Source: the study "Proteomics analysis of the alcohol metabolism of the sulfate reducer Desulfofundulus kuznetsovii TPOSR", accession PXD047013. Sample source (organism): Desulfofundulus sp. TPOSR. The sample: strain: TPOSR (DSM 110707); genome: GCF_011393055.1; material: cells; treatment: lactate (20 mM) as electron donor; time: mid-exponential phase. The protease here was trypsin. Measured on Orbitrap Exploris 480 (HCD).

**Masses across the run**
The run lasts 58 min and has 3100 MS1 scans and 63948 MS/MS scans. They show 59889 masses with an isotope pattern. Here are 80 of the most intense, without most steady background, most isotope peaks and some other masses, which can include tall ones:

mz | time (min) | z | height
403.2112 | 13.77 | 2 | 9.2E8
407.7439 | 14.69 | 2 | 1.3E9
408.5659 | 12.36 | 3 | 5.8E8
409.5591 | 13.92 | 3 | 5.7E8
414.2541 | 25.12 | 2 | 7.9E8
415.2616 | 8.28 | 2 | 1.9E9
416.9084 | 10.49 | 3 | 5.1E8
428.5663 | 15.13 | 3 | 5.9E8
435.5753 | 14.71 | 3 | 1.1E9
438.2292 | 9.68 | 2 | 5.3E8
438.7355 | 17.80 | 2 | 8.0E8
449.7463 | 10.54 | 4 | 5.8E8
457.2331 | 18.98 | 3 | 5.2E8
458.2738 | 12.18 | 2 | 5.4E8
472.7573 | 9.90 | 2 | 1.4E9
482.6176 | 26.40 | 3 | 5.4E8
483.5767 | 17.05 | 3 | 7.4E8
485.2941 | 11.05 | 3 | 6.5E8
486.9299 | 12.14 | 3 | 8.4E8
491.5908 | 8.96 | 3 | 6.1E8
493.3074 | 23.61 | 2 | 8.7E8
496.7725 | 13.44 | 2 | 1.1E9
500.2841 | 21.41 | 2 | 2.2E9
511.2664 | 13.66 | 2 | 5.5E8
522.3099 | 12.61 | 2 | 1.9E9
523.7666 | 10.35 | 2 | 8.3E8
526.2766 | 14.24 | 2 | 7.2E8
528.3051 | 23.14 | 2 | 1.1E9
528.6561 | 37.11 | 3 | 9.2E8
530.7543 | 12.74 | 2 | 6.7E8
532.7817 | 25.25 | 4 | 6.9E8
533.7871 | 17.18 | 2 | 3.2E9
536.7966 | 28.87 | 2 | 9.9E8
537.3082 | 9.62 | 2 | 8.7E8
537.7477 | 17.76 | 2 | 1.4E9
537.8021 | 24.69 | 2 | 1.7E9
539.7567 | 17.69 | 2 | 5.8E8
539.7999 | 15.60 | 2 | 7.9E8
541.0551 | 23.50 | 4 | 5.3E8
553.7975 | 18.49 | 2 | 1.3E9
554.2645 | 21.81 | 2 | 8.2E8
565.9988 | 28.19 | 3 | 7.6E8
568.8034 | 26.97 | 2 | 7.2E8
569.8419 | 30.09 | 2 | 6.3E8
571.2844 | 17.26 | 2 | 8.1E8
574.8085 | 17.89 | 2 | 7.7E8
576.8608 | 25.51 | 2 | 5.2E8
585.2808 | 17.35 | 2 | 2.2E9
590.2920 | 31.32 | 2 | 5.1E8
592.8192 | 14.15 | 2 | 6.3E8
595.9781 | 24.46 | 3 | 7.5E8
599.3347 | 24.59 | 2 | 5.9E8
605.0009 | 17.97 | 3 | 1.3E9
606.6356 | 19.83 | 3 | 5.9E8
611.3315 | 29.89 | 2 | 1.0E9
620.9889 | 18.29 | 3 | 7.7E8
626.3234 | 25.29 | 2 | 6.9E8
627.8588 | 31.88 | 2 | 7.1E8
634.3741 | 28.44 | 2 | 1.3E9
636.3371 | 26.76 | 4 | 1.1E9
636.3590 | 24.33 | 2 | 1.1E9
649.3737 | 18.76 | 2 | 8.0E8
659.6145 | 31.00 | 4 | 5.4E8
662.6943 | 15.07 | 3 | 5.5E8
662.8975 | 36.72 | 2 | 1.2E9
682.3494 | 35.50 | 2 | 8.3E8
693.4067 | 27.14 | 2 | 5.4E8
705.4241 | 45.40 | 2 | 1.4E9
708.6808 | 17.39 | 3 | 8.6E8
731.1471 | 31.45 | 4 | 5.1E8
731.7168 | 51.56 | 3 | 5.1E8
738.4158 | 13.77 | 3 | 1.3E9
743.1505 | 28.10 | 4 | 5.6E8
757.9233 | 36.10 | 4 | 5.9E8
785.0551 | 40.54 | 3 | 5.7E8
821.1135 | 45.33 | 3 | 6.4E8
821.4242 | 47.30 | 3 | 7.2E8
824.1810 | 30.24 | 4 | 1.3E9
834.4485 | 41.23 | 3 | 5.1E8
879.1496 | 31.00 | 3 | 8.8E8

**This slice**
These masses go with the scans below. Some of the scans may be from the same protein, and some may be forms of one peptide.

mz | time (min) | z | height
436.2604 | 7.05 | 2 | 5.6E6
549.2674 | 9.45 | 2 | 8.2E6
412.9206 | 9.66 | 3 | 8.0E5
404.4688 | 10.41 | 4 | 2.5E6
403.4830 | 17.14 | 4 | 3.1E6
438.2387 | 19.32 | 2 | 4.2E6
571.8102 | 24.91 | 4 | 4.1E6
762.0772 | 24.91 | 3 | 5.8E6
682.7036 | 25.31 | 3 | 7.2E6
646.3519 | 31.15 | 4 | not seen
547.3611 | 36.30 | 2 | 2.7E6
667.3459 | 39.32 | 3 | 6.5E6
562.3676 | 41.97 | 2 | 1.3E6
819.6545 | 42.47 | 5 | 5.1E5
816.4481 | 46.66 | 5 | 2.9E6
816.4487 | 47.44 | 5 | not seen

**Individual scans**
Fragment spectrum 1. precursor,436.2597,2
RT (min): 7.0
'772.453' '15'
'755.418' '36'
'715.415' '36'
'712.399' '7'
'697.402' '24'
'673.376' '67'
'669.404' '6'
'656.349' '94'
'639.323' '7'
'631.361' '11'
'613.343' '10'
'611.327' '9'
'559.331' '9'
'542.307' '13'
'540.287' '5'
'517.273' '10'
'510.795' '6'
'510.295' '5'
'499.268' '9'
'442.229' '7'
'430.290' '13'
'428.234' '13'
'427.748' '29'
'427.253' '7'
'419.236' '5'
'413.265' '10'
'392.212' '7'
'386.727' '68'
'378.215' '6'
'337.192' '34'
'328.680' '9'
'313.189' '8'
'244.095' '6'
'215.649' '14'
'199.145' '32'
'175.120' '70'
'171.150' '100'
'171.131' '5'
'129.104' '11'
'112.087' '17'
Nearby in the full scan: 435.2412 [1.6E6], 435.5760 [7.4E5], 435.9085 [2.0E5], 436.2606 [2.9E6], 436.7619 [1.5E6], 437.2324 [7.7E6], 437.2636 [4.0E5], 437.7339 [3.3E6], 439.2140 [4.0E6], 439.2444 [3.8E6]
Best candidate: VVNEVRR
Conf.: secure
Lower-ranked matches: nothing close
Peak labels:
| m/z | ion |
|---|---|
| 112.087 | imm. R-17 |
| 171.150 | a2 |
| 175.120 | y1 |
| 199.145 | b2 |
| 244.095 | internal-NE |
| 313.189 | b3 |
| 328.680 | y5-17^2 |
| 337.192 | y5^2 |
| 378.215 | y6-17^2 |
| 386.727 | y6^2 |
| 413.265 | y3-17 |
| 427.253 | p-18^2 |
| 427.748 | p-17^2 |
| 430.290 | y3 |
| 442.229 | b4 |
| 499.268 | internal-NEVR |
| 542.307 | y4-17 |
| 559.331 | y4 |
| 656.349 | y5-17 |
| 669.404 | a6 |
| 673.376 | y5 |
| 697.402 | b6 |
| 755.418 | y6-17 |
| 772.453 | y6 |

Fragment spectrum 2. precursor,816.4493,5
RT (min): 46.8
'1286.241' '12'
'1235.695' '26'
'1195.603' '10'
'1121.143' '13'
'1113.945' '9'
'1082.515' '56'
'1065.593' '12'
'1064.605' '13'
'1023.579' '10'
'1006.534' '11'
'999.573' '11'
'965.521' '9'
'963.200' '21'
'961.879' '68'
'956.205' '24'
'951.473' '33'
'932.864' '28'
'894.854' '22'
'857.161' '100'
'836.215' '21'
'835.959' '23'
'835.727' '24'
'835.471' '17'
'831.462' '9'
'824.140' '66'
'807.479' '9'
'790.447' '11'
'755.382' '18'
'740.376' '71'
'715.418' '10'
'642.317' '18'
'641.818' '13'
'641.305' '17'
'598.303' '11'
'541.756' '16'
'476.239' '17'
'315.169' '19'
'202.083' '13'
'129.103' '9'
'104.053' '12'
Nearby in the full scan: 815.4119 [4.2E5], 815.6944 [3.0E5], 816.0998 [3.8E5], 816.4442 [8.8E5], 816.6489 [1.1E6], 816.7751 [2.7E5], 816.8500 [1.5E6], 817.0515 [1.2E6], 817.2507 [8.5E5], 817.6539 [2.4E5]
Best candidate: VFEHQVPGGMISNLVTQLEEQKALHRLPEVLAEIPR
Conf.: probable
Lower-ranked matches: nothing close
Peak labels:
| m/z | ion |
|---|---|
| 104.053 | imm. M |
| 202.083 | internal-SN |
| 315.169 | internal-ISN |
| 476.239 | b9^2 |
| 541.756 | b10^2 |
| 598.303 | b11^2 |
| 641.305 | b5 |
| 641.818 | b12^2 |
| 642.317 | b12^2+i |
| 715.418 | y12^2 |
| 740.376 | b6 |
| 755.382 | b14^2 |
| 790.447 | y20^3 |
| 807.479 | y14^2 |
| 824.140 | y21^3 |
| 857.161 | y22^3 |
| 894.854 | y23^3 |
| 932.864 | y24^3 |
| 951.473 | b9 |
| 961.879 | y25^3 |
| 999.573 | y26^3 |
| 1023.579 | y9 |
| 1064.605 | y18^2 |
| 1082.515 | b10 |
| 1121.143 | y19^2 |
| 1195.603 | b11 |
| 1235.695 | y21^2 |

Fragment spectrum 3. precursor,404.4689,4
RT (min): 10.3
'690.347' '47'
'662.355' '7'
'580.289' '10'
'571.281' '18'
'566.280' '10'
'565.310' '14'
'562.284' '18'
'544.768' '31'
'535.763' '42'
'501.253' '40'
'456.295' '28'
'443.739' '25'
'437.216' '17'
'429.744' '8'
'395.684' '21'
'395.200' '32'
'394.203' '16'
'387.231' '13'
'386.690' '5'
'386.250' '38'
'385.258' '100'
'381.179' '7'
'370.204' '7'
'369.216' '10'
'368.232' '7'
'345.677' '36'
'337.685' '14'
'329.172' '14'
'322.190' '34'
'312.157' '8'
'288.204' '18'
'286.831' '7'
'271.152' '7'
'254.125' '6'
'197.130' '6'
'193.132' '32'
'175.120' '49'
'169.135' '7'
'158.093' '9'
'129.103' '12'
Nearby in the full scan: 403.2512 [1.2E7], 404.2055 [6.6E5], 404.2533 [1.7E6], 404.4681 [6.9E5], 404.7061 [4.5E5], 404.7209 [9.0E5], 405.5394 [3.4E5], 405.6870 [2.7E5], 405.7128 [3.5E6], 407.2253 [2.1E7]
Best candidate: NRPGHQPVDSAAPLR
Conf.: secure
Lower-ranked matches: nothing close
Peak labels:
| m/z | ion |
|---|---|
| 158.093 | y1-17 |
| 169.135 | internal-PV-28 |
| 175.120 | y1 |
| 193.132 | y3^2 |
| 197.130 | internal-PV |
| 254.125 | b2-17 |
| 271.152 | b2 |
| 288.204 | y2 |
| 312.157 | internal-PVD |
| 345.677 | b6^2 |
| 368.232 | y3-17 |
| 385.258 | y3 |
| 394.203 | b7^2 |
| 443.739 | b8^2 |
| 456.295 | y4 |
| 501.253 | b9^2 |
| 535.763 | b10-18^2 |
| 544.768 | b10^2 |
| 562.284 | b5 |
| 571.281 | b11-18^2 |
| 580.289 | b11^2 |
| 662.355 | a6 |
| 690.347 | b6 |

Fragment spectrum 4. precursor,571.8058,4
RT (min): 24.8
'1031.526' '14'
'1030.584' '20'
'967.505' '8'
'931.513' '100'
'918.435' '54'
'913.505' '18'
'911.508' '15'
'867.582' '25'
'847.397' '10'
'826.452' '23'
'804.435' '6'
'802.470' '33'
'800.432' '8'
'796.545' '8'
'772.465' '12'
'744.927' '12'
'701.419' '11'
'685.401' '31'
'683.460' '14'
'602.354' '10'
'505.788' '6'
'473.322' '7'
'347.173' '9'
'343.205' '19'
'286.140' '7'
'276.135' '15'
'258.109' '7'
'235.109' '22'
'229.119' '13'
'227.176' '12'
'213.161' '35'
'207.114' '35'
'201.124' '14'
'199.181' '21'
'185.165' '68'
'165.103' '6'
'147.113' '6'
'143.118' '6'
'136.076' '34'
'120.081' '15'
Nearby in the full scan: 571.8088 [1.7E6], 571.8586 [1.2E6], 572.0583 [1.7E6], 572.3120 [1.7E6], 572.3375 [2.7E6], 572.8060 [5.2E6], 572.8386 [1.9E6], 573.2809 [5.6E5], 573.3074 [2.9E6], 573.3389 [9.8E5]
Best candidate: AYVEGLYGRPPAPIDPDVARK
Conf.: probable
Lower-ranked matches: nothing close
Peak labels:
| m/z | ion |
|---|---|
| 136.076 | imm. Y |
| 147.113 | y1 |
| 207.114 | a2 |
| 235.109 | b2 |
| 286.140 | internal-VEG |
| 343.205 | y6^2 |
| 473.322 | y4 |
| 505.788 | y9^2 |
| 685.401 | y6 |
| 744.927 | y14^2 |
| 800.432 | y7 |
| 826.452 | y15^2 |
| 911.508 | y17^2 |
| 913.505 | y8 |
| 967.505 | y18-17^2 |

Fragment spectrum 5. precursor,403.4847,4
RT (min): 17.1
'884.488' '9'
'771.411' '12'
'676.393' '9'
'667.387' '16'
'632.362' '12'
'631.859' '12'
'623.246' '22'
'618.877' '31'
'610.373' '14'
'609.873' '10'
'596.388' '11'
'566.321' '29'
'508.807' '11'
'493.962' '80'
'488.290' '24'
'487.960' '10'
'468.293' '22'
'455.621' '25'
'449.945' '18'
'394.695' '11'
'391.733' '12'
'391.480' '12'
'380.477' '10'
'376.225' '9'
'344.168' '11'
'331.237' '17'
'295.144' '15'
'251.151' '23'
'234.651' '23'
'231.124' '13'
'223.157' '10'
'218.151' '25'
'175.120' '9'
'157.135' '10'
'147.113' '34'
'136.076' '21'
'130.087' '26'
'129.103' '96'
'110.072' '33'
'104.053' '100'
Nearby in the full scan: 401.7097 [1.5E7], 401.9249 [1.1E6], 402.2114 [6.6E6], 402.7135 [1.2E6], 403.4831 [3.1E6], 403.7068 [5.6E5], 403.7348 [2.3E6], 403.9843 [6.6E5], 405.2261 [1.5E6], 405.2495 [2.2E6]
Best candidate: MDKIREEIKHLAK
Conf.: secure
Lower-ranked matches: nothing close
Peak labels:
| m/z | ion |
|---|---|
| 104.053 | imm. M |
| 110.072 | imm. H |
| 129.103 | y1-18 |
| 130.087 | y1-17 |
| 147.113 | y1 |
| 218.151 | y2 |
| 223.157 | internal-HL-28 |
| 234.651 | y4^2 |
| 251.151 | internal-HL |
| 331.237 | y3 |
| 455.621 | y11^3 |
| 468.293 | y4 |
| 493.962 | y12^3 |
| 596.388 | y5 |
| 609.873 | y10-18^2 |
| 610.373 | y10-18^2+i |
| 618.877 | y10^2 |

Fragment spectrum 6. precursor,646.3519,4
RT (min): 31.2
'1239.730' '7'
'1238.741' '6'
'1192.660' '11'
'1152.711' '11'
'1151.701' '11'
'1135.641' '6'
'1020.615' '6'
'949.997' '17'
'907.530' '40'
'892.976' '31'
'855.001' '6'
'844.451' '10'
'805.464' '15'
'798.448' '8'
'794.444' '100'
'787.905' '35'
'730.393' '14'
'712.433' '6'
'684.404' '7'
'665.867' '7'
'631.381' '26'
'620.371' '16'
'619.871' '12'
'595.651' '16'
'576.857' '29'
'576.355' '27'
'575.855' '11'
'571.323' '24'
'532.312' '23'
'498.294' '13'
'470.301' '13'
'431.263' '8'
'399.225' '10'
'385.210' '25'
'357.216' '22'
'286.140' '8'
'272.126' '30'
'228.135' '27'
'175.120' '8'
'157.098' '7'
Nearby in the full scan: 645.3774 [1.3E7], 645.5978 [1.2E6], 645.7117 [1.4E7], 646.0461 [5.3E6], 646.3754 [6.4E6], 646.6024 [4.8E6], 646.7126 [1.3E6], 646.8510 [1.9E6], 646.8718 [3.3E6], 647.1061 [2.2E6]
Best candidate: no reliable match

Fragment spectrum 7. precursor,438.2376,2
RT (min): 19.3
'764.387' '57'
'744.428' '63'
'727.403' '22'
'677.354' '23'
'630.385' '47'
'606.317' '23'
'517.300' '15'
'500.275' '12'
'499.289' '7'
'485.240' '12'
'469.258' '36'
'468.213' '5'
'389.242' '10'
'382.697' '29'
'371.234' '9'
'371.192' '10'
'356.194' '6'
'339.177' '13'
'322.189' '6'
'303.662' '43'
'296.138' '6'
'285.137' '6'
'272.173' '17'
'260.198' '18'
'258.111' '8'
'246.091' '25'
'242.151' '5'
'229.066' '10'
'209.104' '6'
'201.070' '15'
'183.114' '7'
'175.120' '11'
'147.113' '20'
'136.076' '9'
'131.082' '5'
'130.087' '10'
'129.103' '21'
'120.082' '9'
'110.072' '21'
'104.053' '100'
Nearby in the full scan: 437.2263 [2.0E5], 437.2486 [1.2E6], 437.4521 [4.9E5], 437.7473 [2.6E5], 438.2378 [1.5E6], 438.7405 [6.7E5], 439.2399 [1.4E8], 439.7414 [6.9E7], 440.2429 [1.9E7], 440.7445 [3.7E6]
Best candidate: MNLQEIK
Conf.: secure
Lower-ranked matches: nothing close
Peak labels:
| m/z | ion |
|---|---|
| 104.053 | imm. M |
| 129.103 | y1-18 |
| 130.087 | y1-17 |
| 147.113 | y1 |
| 229.066 | b2-17 |
| 242.151 | internal-LQ |
| 246.091 | b2 |
| 258.111 | internal-QE |
| 260.198 | y2 |
| 356.194 | internal-NLQ |
| 371.192 | internal-LQE |
| 371.234 | y3-18 |
| 389.242 | y3 |
| 485.240 | internal-NLQE |
| 499.289 | y4-18 |
| 500.275 | y4-17 |
| 517.300 | y4 |
| 630.385 | y5 |
| 727.403 | y6-17 |
| 744.428 | y6 |

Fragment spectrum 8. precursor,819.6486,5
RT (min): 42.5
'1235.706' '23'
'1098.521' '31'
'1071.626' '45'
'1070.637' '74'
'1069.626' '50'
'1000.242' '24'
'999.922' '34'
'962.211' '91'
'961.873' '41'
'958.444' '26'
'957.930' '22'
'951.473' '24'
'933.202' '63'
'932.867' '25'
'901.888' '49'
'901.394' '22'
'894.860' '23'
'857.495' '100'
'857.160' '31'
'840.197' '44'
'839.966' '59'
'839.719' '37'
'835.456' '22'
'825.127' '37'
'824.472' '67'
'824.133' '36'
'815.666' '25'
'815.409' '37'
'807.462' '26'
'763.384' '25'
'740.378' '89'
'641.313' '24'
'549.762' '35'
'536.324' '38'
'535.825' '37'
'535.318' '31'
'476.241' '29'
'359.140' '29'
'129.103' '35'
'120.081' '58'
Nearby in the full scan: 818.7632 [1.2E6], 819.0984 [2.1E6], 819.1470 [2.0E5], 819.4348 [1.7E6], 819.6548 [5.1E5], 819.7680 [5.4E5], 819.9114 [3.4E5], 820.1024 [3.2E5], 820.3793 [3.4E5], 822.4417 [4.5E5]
Relative to scan 2, the neutral mass is about 16.00 Da heavier. Shared peaks include that scan's b9, b9^2, y21^2, y21^3, y22^3, y23^3, y24^3 and y25^3. Shifted by that mass, divided by the ion's charge: scan 2's b10 to 1098.521, b10^2 to 549.762, b14^2 to 763.384.
Best candidate: VFEHQVPGGM[+15.9949]ISNLVTQLEEQKALHRLPEVLAEIPR
Conf.: probable
Lower-ranked matches: nothing close
Peak labels:
| m/z | ion |
|---|---|
| 120.081 | imm. F |
| 359.140 | internal-PGGM[+15.9949] |
| 476.241 | b9^2 |
| 549.762 | b10^2 |
| 641.313 | b5 |
| 740.378 | b6 |
| 763.384 | b14^2 |
| 824.133 | y21^3 |
| 824.472 | y21^3+i |
| 857.160 | y22^3 |
| 894.860 | y23^3 |
| 932.867 | y24^3 |
| 933.202 | y24^3+i |
| 951.473 | b9 |
| 961.873 | y25^3 |
| 962.211 | y25^3+i |
| 1098.521 | b10 |
| 1235.706 | y21^2 |

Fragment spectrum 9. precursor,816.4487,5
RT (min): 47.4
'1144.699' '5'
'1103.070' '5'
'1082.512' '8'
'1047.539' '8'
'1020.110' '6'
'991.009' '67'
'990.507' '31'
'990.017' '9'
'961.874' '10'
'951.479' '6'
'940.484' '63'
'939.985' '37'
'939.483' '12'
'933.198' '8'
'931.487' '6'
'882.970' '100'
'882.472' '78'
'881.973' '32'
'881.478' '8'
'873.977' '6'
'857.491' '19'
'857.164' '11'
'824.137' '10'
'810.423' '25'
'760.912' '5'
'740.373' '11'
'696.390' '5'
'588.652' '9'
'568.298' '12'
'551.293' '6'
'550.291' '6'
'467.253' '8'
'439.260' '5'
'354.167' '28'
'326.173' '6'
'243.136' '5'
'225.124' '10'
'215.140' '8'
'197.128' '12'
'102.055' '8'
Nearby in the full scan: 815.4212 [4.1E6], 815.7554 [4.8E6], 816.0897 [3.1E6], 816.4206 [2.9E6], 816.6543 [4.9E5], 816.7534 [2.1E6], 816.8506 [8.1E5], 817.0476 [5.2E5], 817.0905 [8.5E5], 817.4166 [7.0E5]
The same precursor as scan 2. The peaks in common include scan 2's b6, b9, b10, y21^3, y22^3 and y25^3.
Best candidate: VFEHQVPGGMISNLVTQLEEQKALHRLPEVLAEIPR
Conf.: uncertain
Lower-ranked matches: nothing close
Peak labels:
| m/z | ion |
|---|---|
| 102.055 | imm. E |
| 568.298 | y5-17 |
| 740.373 | b6 |
| 824.137 | y21^3 |
| 857.164 | y22^3 |
| 857.491 | y22^3+i |
| 951.479 | b9 |
| 961.874 | y25^3 |
| 1082.512 | b10 |

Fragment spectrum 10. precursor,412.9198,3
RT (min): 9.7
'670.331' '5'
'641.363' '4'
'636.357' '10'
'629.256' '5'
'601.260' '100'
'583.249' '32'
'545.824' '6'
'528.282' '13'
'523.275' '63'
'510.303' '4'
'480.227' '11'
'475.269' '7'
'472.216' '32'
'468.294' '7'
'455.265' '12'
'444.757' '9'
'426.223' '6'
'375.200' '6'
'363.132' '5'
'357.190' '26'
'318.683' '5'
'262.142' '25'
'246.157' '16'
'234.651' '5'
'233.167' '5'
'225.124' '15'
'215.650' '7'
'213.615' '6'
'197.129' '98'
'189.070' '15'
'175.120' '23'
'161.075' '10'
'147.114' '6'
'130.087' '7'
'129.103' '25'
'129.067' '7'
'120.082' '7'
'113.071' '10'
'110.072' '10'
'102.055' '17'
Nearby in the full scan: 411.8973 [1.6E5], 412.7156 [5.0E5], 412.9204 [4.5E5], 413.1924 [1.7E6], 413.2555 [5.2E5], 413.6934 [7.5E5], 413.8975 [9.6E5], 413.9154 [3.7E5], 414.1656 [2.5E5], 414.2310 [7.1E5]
Compared with scan 5, this peptide measures about 374.17 Da lighter. Shared peaks include scan 5's y1, y4 and y4^2.
Best candidate: IREEIKHLAK
Conf.: probable
Lower-ranked matches: nothing close
Peak labels:
| m/z | ion |
|---|---|
| 102.055 | imm. E |
| 110.072 | imm. H |
| 129.103 | y1-18 |
| 130.087 | y1-17 |
| 147.114 | y1 |
| 234.651 | y4^2 |
| 444.757 | b7-18^2 |
| 468.294 | y4 |
| 510.303 | b8^2 |
| 528.282 | b4 |
| 545.824 | b9^2 |
| 641.363 | b5 |

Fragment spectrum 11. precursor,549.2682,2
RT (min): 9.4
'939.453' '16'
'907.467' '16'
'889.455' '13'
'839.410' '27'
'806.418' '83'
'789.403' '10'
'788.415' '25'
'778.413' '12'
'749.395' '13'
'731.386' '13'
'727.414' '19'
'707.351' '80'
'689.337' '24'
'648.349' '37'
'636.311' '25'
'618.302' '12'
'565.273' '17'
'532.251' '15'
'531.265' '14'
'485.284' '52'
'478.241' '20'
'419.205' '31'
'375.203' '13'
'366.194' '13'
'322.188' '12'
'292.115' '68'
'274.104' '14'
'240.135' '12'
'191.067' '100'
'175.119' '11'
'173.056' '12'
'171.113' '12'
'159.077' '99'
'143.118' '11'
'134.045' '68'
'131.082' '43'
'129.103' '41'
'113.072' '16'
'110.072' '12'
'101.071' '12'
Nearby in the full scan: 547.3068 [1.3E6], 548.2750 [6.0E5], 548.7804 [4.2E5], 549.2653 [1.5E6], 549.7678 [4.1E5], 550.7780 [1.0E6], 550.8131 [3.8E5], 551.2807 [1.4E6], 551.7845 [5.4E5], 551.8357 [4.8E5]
Best candidate: GTPTHAAAVTGD
Conf.: secure
Lower-ranked matches: nothing close
Peak labels:
| m/z | ion |
|---|---|
| 110.072 | imm. H |
| 131.082 | a2 |
| 134.045 | y1 |
| 143.118 | internal-AV-28 |
| 159.077 | b2 |
| 171.113 | internal-AV |
| 173.056 | y2-18 |
| 191.067 | y2 |
| 274.104 | y3-18 |
| 292.115 | y3 |
| 478.241 | internal-PTHAA |
| 565.273 | b6 |
| 618.302 | b7-18 |
| 636.311 | b7 |
| 689.337 | b8-18 |
| 707.351 | b8 |
| 788.415 | b9-18 |
| 806.418 | b9 |
| 889.455 | b10-18 |
| 907.467 | b10 |
| 939.453 | y10 |

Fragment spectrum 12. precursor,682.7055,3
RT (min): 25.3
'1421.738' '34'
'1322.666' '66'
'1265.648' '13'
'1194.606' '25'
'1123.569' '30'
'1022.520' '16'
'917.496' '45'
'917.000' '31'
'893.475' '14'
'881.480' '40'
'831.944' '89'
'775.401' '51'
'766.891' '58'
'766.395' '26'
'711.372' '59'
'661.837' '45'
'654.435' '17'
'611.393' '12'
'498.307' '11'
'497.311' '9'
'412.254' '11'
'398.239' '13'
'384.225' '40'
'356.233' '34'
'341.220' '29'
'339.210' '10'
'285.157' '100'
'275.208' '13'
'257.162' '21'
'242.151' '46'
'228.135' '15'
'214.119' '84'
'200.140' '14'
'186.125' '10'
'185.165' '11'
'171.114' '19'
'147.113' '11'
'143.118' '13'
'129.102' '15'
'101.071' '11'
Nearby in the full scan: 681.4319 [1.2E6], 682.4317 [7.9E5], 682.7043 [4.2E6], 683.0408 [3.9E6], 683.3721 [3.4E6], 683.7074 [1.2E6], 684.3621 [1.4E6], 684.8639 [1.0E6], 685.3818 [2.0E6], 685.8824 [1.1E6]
Best candidate: no peptide assigned

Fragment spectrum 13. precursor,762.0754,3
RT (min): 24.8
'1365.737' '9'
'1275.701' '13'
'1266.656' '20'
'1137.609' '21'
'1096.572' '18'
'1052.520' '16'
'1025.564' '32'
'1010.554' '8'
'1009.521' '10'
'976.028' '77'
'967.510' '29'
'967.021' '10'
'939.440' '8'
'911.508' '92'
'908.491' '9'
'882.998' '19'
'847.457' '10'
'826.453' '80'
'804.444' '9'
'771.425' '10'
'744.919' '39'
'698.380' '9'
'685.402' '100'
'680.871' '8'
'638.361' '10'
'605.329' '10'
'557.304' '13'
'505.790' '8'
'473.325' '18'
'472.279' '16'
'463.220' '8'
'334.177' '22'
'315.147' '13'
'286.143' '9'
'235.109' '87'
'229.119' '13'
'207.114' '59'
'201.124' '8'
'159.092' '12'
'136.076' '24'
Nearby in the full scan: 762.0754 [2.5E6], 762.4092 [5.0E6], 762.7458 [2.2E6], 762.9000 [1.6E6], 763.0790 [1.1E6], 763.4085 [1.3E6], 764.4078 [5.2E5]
The same neutral mass as scan 4, in a different charge state and at about the same time. The peaks in common include scan 4's b2, y4, y6, y9^2, y14^2, y15^2 and y17^2.
Best candidate: AYVEGLYGRPPAPIDPDVARK
Conf.: secure
Lower-ranked matches: nothing close
Peak labels:
| m/z | ion |
|---|---|
| 136.076 | imm. Y |
| 201.124 | internal-VE-28 |
| 207.114 | a2 |
| 229.119 | internal-VE |
| 235.109 | b2 |
| 286.143 | internal-VEG |
| 334.177 | b3 |
| 463.220 | b4 |
| 473.325 | y4 |
| 505.790 | y9^2 |
| 638.361 | y12^2 |
| 685.402 | y6 |
| 744.919 | y14^2 |
| 826.453 | y15^2 |
| 882.998 | y16^2 |
| 911.508 | y17^2 |
| 967.021 | y18-18^2 |
| 967.510 | y18-17^2 |
| 976.028 | y18^2 |
| 1009.521 | b9 |
| 1010.554 | y9 |
| 1025.564 | y19^2 |
| 1275.701 | y12 |
Probable co-eluting peptide: GAWLSTHGELPVEK, charge 2, m/z 762.40; its peaks: b3 315.147, y4 472.279, y7 771.425, y8 908.491, b9 939.440, b10 1052.520, y10 1096.572

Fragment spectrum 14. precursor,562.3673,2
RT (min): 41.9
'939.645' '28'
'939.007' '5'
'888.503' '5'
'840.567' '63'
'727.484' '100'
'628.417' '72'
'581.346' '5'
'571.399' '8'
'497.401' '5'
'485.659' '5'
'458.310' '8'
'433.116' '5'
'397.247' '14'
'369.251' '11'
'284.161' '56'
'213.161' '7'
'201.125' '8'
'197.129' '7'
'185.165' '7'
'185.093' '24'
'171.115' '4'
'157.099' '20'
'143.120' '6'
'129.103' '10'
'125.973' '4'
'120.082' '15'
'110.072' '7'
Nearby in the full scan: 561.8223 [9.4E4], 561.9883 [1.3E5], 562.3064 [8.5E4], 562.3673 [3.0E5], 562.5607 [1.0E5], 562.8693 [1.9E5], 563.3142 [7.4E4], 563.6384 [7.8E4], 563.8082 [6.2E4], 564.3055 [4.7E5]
Best candidate: SPVIVGLLLGR
Conf.: secure
Lower-ranked matches: nothing close
Peak labels:
| m/z | ion |
|---|---|
| 143.120 | internal-GL-28 |
| 157.099 | a2 |
| 171.115 | internal-GL |
| 185.093 | b2 |
| 185.165 | internal-VI-28 |
| 197.129 | internal-PV |
| 213.161 | internal-VI |
| 284.161 | b3 |
| 369.251 | a4 |
| 397.247 | b4 |
| 458.310 | y4 |
| 571.399 | y5 |
| 628.417 | y6 |
| 727.484 | y7 |
| 840.567 | y8 |
| 939.645 | y9 |

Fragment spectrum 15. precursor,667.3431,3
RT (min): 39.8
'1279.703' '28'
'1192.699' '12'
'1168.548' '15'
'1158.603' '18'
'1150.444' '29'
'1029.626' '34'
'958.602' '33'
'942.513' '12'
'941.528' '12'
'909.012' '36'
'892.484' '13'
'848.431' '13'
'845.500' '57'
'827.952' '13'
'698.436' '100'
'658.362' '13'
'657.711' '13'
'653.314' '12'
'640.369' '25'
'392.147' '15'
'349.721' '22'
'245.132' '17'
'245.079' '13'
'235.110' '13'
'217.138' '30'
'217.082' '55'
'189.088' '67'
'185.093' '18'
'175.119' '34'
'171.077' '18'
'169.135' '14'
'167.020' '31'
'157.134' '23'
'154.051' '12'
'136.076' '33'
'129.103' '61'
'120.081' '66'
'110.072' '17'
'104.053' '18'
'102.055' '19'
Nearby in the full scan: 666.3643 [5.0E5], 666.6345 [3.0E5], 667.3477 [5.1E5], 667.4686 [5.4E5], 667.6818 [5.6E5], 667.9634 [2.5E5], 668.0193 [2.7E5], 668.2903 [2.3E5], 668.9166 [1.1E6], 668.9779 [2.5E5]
Best candidate: SEEDFISYALFPQVAKR
Conf.: secure
Lower-ranked matches: nothing close
Peak labels:
| m/z | ion |
|---|---|
| 102.055 | imm. E |
| 120.081 | imm. F |
| 136.076 | imm. Y |
| 175.119 | y1 |
| 189.088 | a2 |
| 217.082 | b2 |
| 235.110 | internal-YA |
| 245.079 | internal-ED |
| 349.721 | y6^2 |
| 392.147 | internal-EDF |
| 640.369 | y11^2 |
| 698.436 | y6 |
| 827.952 | y14^2 |
| 845.500 | y7 |
| 892.484 | y15^2 |
| 958.602 | y8 |
| 1029.626 | y9 |
| 1192.699 | y10 |
| 1279.703 | y11 |

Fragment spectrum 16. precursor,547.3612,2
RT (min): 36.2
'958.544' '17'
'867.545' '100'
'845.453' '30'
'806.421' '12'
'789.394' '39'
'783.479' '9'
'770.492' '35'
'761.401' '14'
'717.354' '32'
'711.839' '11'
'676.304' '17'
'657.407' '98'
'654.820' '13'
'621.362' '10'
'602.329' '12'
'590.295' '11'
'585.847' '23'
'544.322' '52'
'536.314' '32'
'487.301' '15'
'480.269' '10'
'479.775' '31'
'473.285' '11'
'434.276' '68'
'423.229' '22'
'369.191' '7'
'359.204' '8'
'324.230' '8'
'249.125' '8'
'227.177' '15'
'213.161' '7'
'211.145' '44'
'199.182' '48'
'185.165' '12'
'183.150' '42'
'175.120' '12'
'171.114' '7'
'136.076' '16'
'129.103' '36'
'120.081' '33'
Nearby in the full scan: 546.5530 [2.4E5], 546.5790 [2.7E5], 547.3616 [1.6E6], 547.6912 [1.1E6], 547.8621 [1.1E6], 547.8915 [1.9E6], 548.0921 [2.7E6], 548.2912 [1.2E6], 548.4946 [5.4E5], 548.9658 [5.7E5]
Best candidate: IIPLIANIAR
Conf.: secure
Lower-ranked matches: nothing close
Peak labels:
| m/z | ion |
|---|---|
| 175.120 | y1 |
| 183.150 | internal-IP-28 |
| 199.182 | a2 |
| 211.145 | internal-IP |
| 227.177 | b2 |
| 324.230 | b3 |
| 434.276 | y8^2 |
| 473.285 | y4 |
| 544.322 | y5 |
| 657.407 | y6 |
| 770.492 | y7 |
| 867.545 | y8 |

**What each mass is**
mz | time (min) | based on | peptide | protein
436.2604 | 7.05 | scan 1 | VVNEVRR | hppA
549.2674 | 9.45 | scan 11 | GTPTHAAAVTGD | hppA
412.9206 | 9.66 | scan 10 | IREEIKHLAK | Oxaloacetate decarboxylase, alpha subunit (A0A1M6GL86)
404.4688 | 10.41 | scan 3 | NRPGHQPVDSAAPLR | Oxaloacetate decarboxylase, alpha subunit (A0A1M6GL86)
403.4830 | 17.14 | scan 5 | MDKIREEIKHLAK | Oxaloacetate decarboxylase, alpha subunit (A0A1M6GL86)
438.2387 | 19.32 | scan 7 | MNLQEIK | Oxaloacetate decarboxylase, alpha subunit (A0A1M6GL86)
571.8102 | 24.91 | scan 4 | AYVEGLYGRPPAPIDPDVARK | Oxaloacetate decarboxylase, alpha subunit (A0A1M6GL86)
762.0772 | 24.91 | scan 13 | AYVEGLYGRPPAPIDPDVARK | Oxaloacetate decarboxylase, alpha subunit (A0A1M6GL86)
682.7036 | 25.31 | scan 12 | not assigned | -
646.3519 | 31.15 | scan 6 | not assigned | -
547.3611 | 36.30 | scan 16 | IIPLIANIAR | hppA
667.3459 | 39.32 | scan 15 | SEEDFISYALFPQVAKR | Oxaloacetate decarboxylase, alpha subunit (A0A1M6GL86)
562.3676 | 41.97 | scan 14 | SPVIVGLLLGR | hppA
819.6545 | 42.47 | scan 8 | VFEHQVPGGM[+15.9949]ISNLVTQLEEQKALHRLPEVLAEIPR | Oxaloacetate decarboxylase, alpha subunit (A0A1M6GL86)
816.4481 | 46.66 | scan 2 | VFEHQVPGGMISNLVTQLEEQKALHRLPEVLAEIPR | Oxaloacetate decarboxylase, alpha subunit (A0A1M6GL86)
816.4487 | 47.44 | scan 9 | VFEHQVPGGMISNLVTQLEEQKALHRLPEVLAEIPR (uncertain) | Oxaloacetate decarboxylase, alpha subunit (A0A1M6GL86), if the peptide is right

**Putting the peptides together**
- Scans 1, 11, 14 and 16: 4 peptides of K(+)-insensitive pyrophosphate-energized proton pump (hppA, A0A1M6C5N9, Desulfofundulus thermosubterraneus). These scans cover residues 521-527, 569-579, 623-634 and 662-671 of its 671 residues.
- Scans 2, 3, 4, 5, 7, 8, 10, 13 and 15: 7 peptides of Oxaloacetate decarboxylase, alpha subunit (SAMN02745219_01775, A0A1M6GL86, Desulfofundulus thermosubterraneus). These scans cover residues 290-325, 366-386, 406-435, 441-455 and 471-477 of its 623 residues. Scan 9 may belong here too.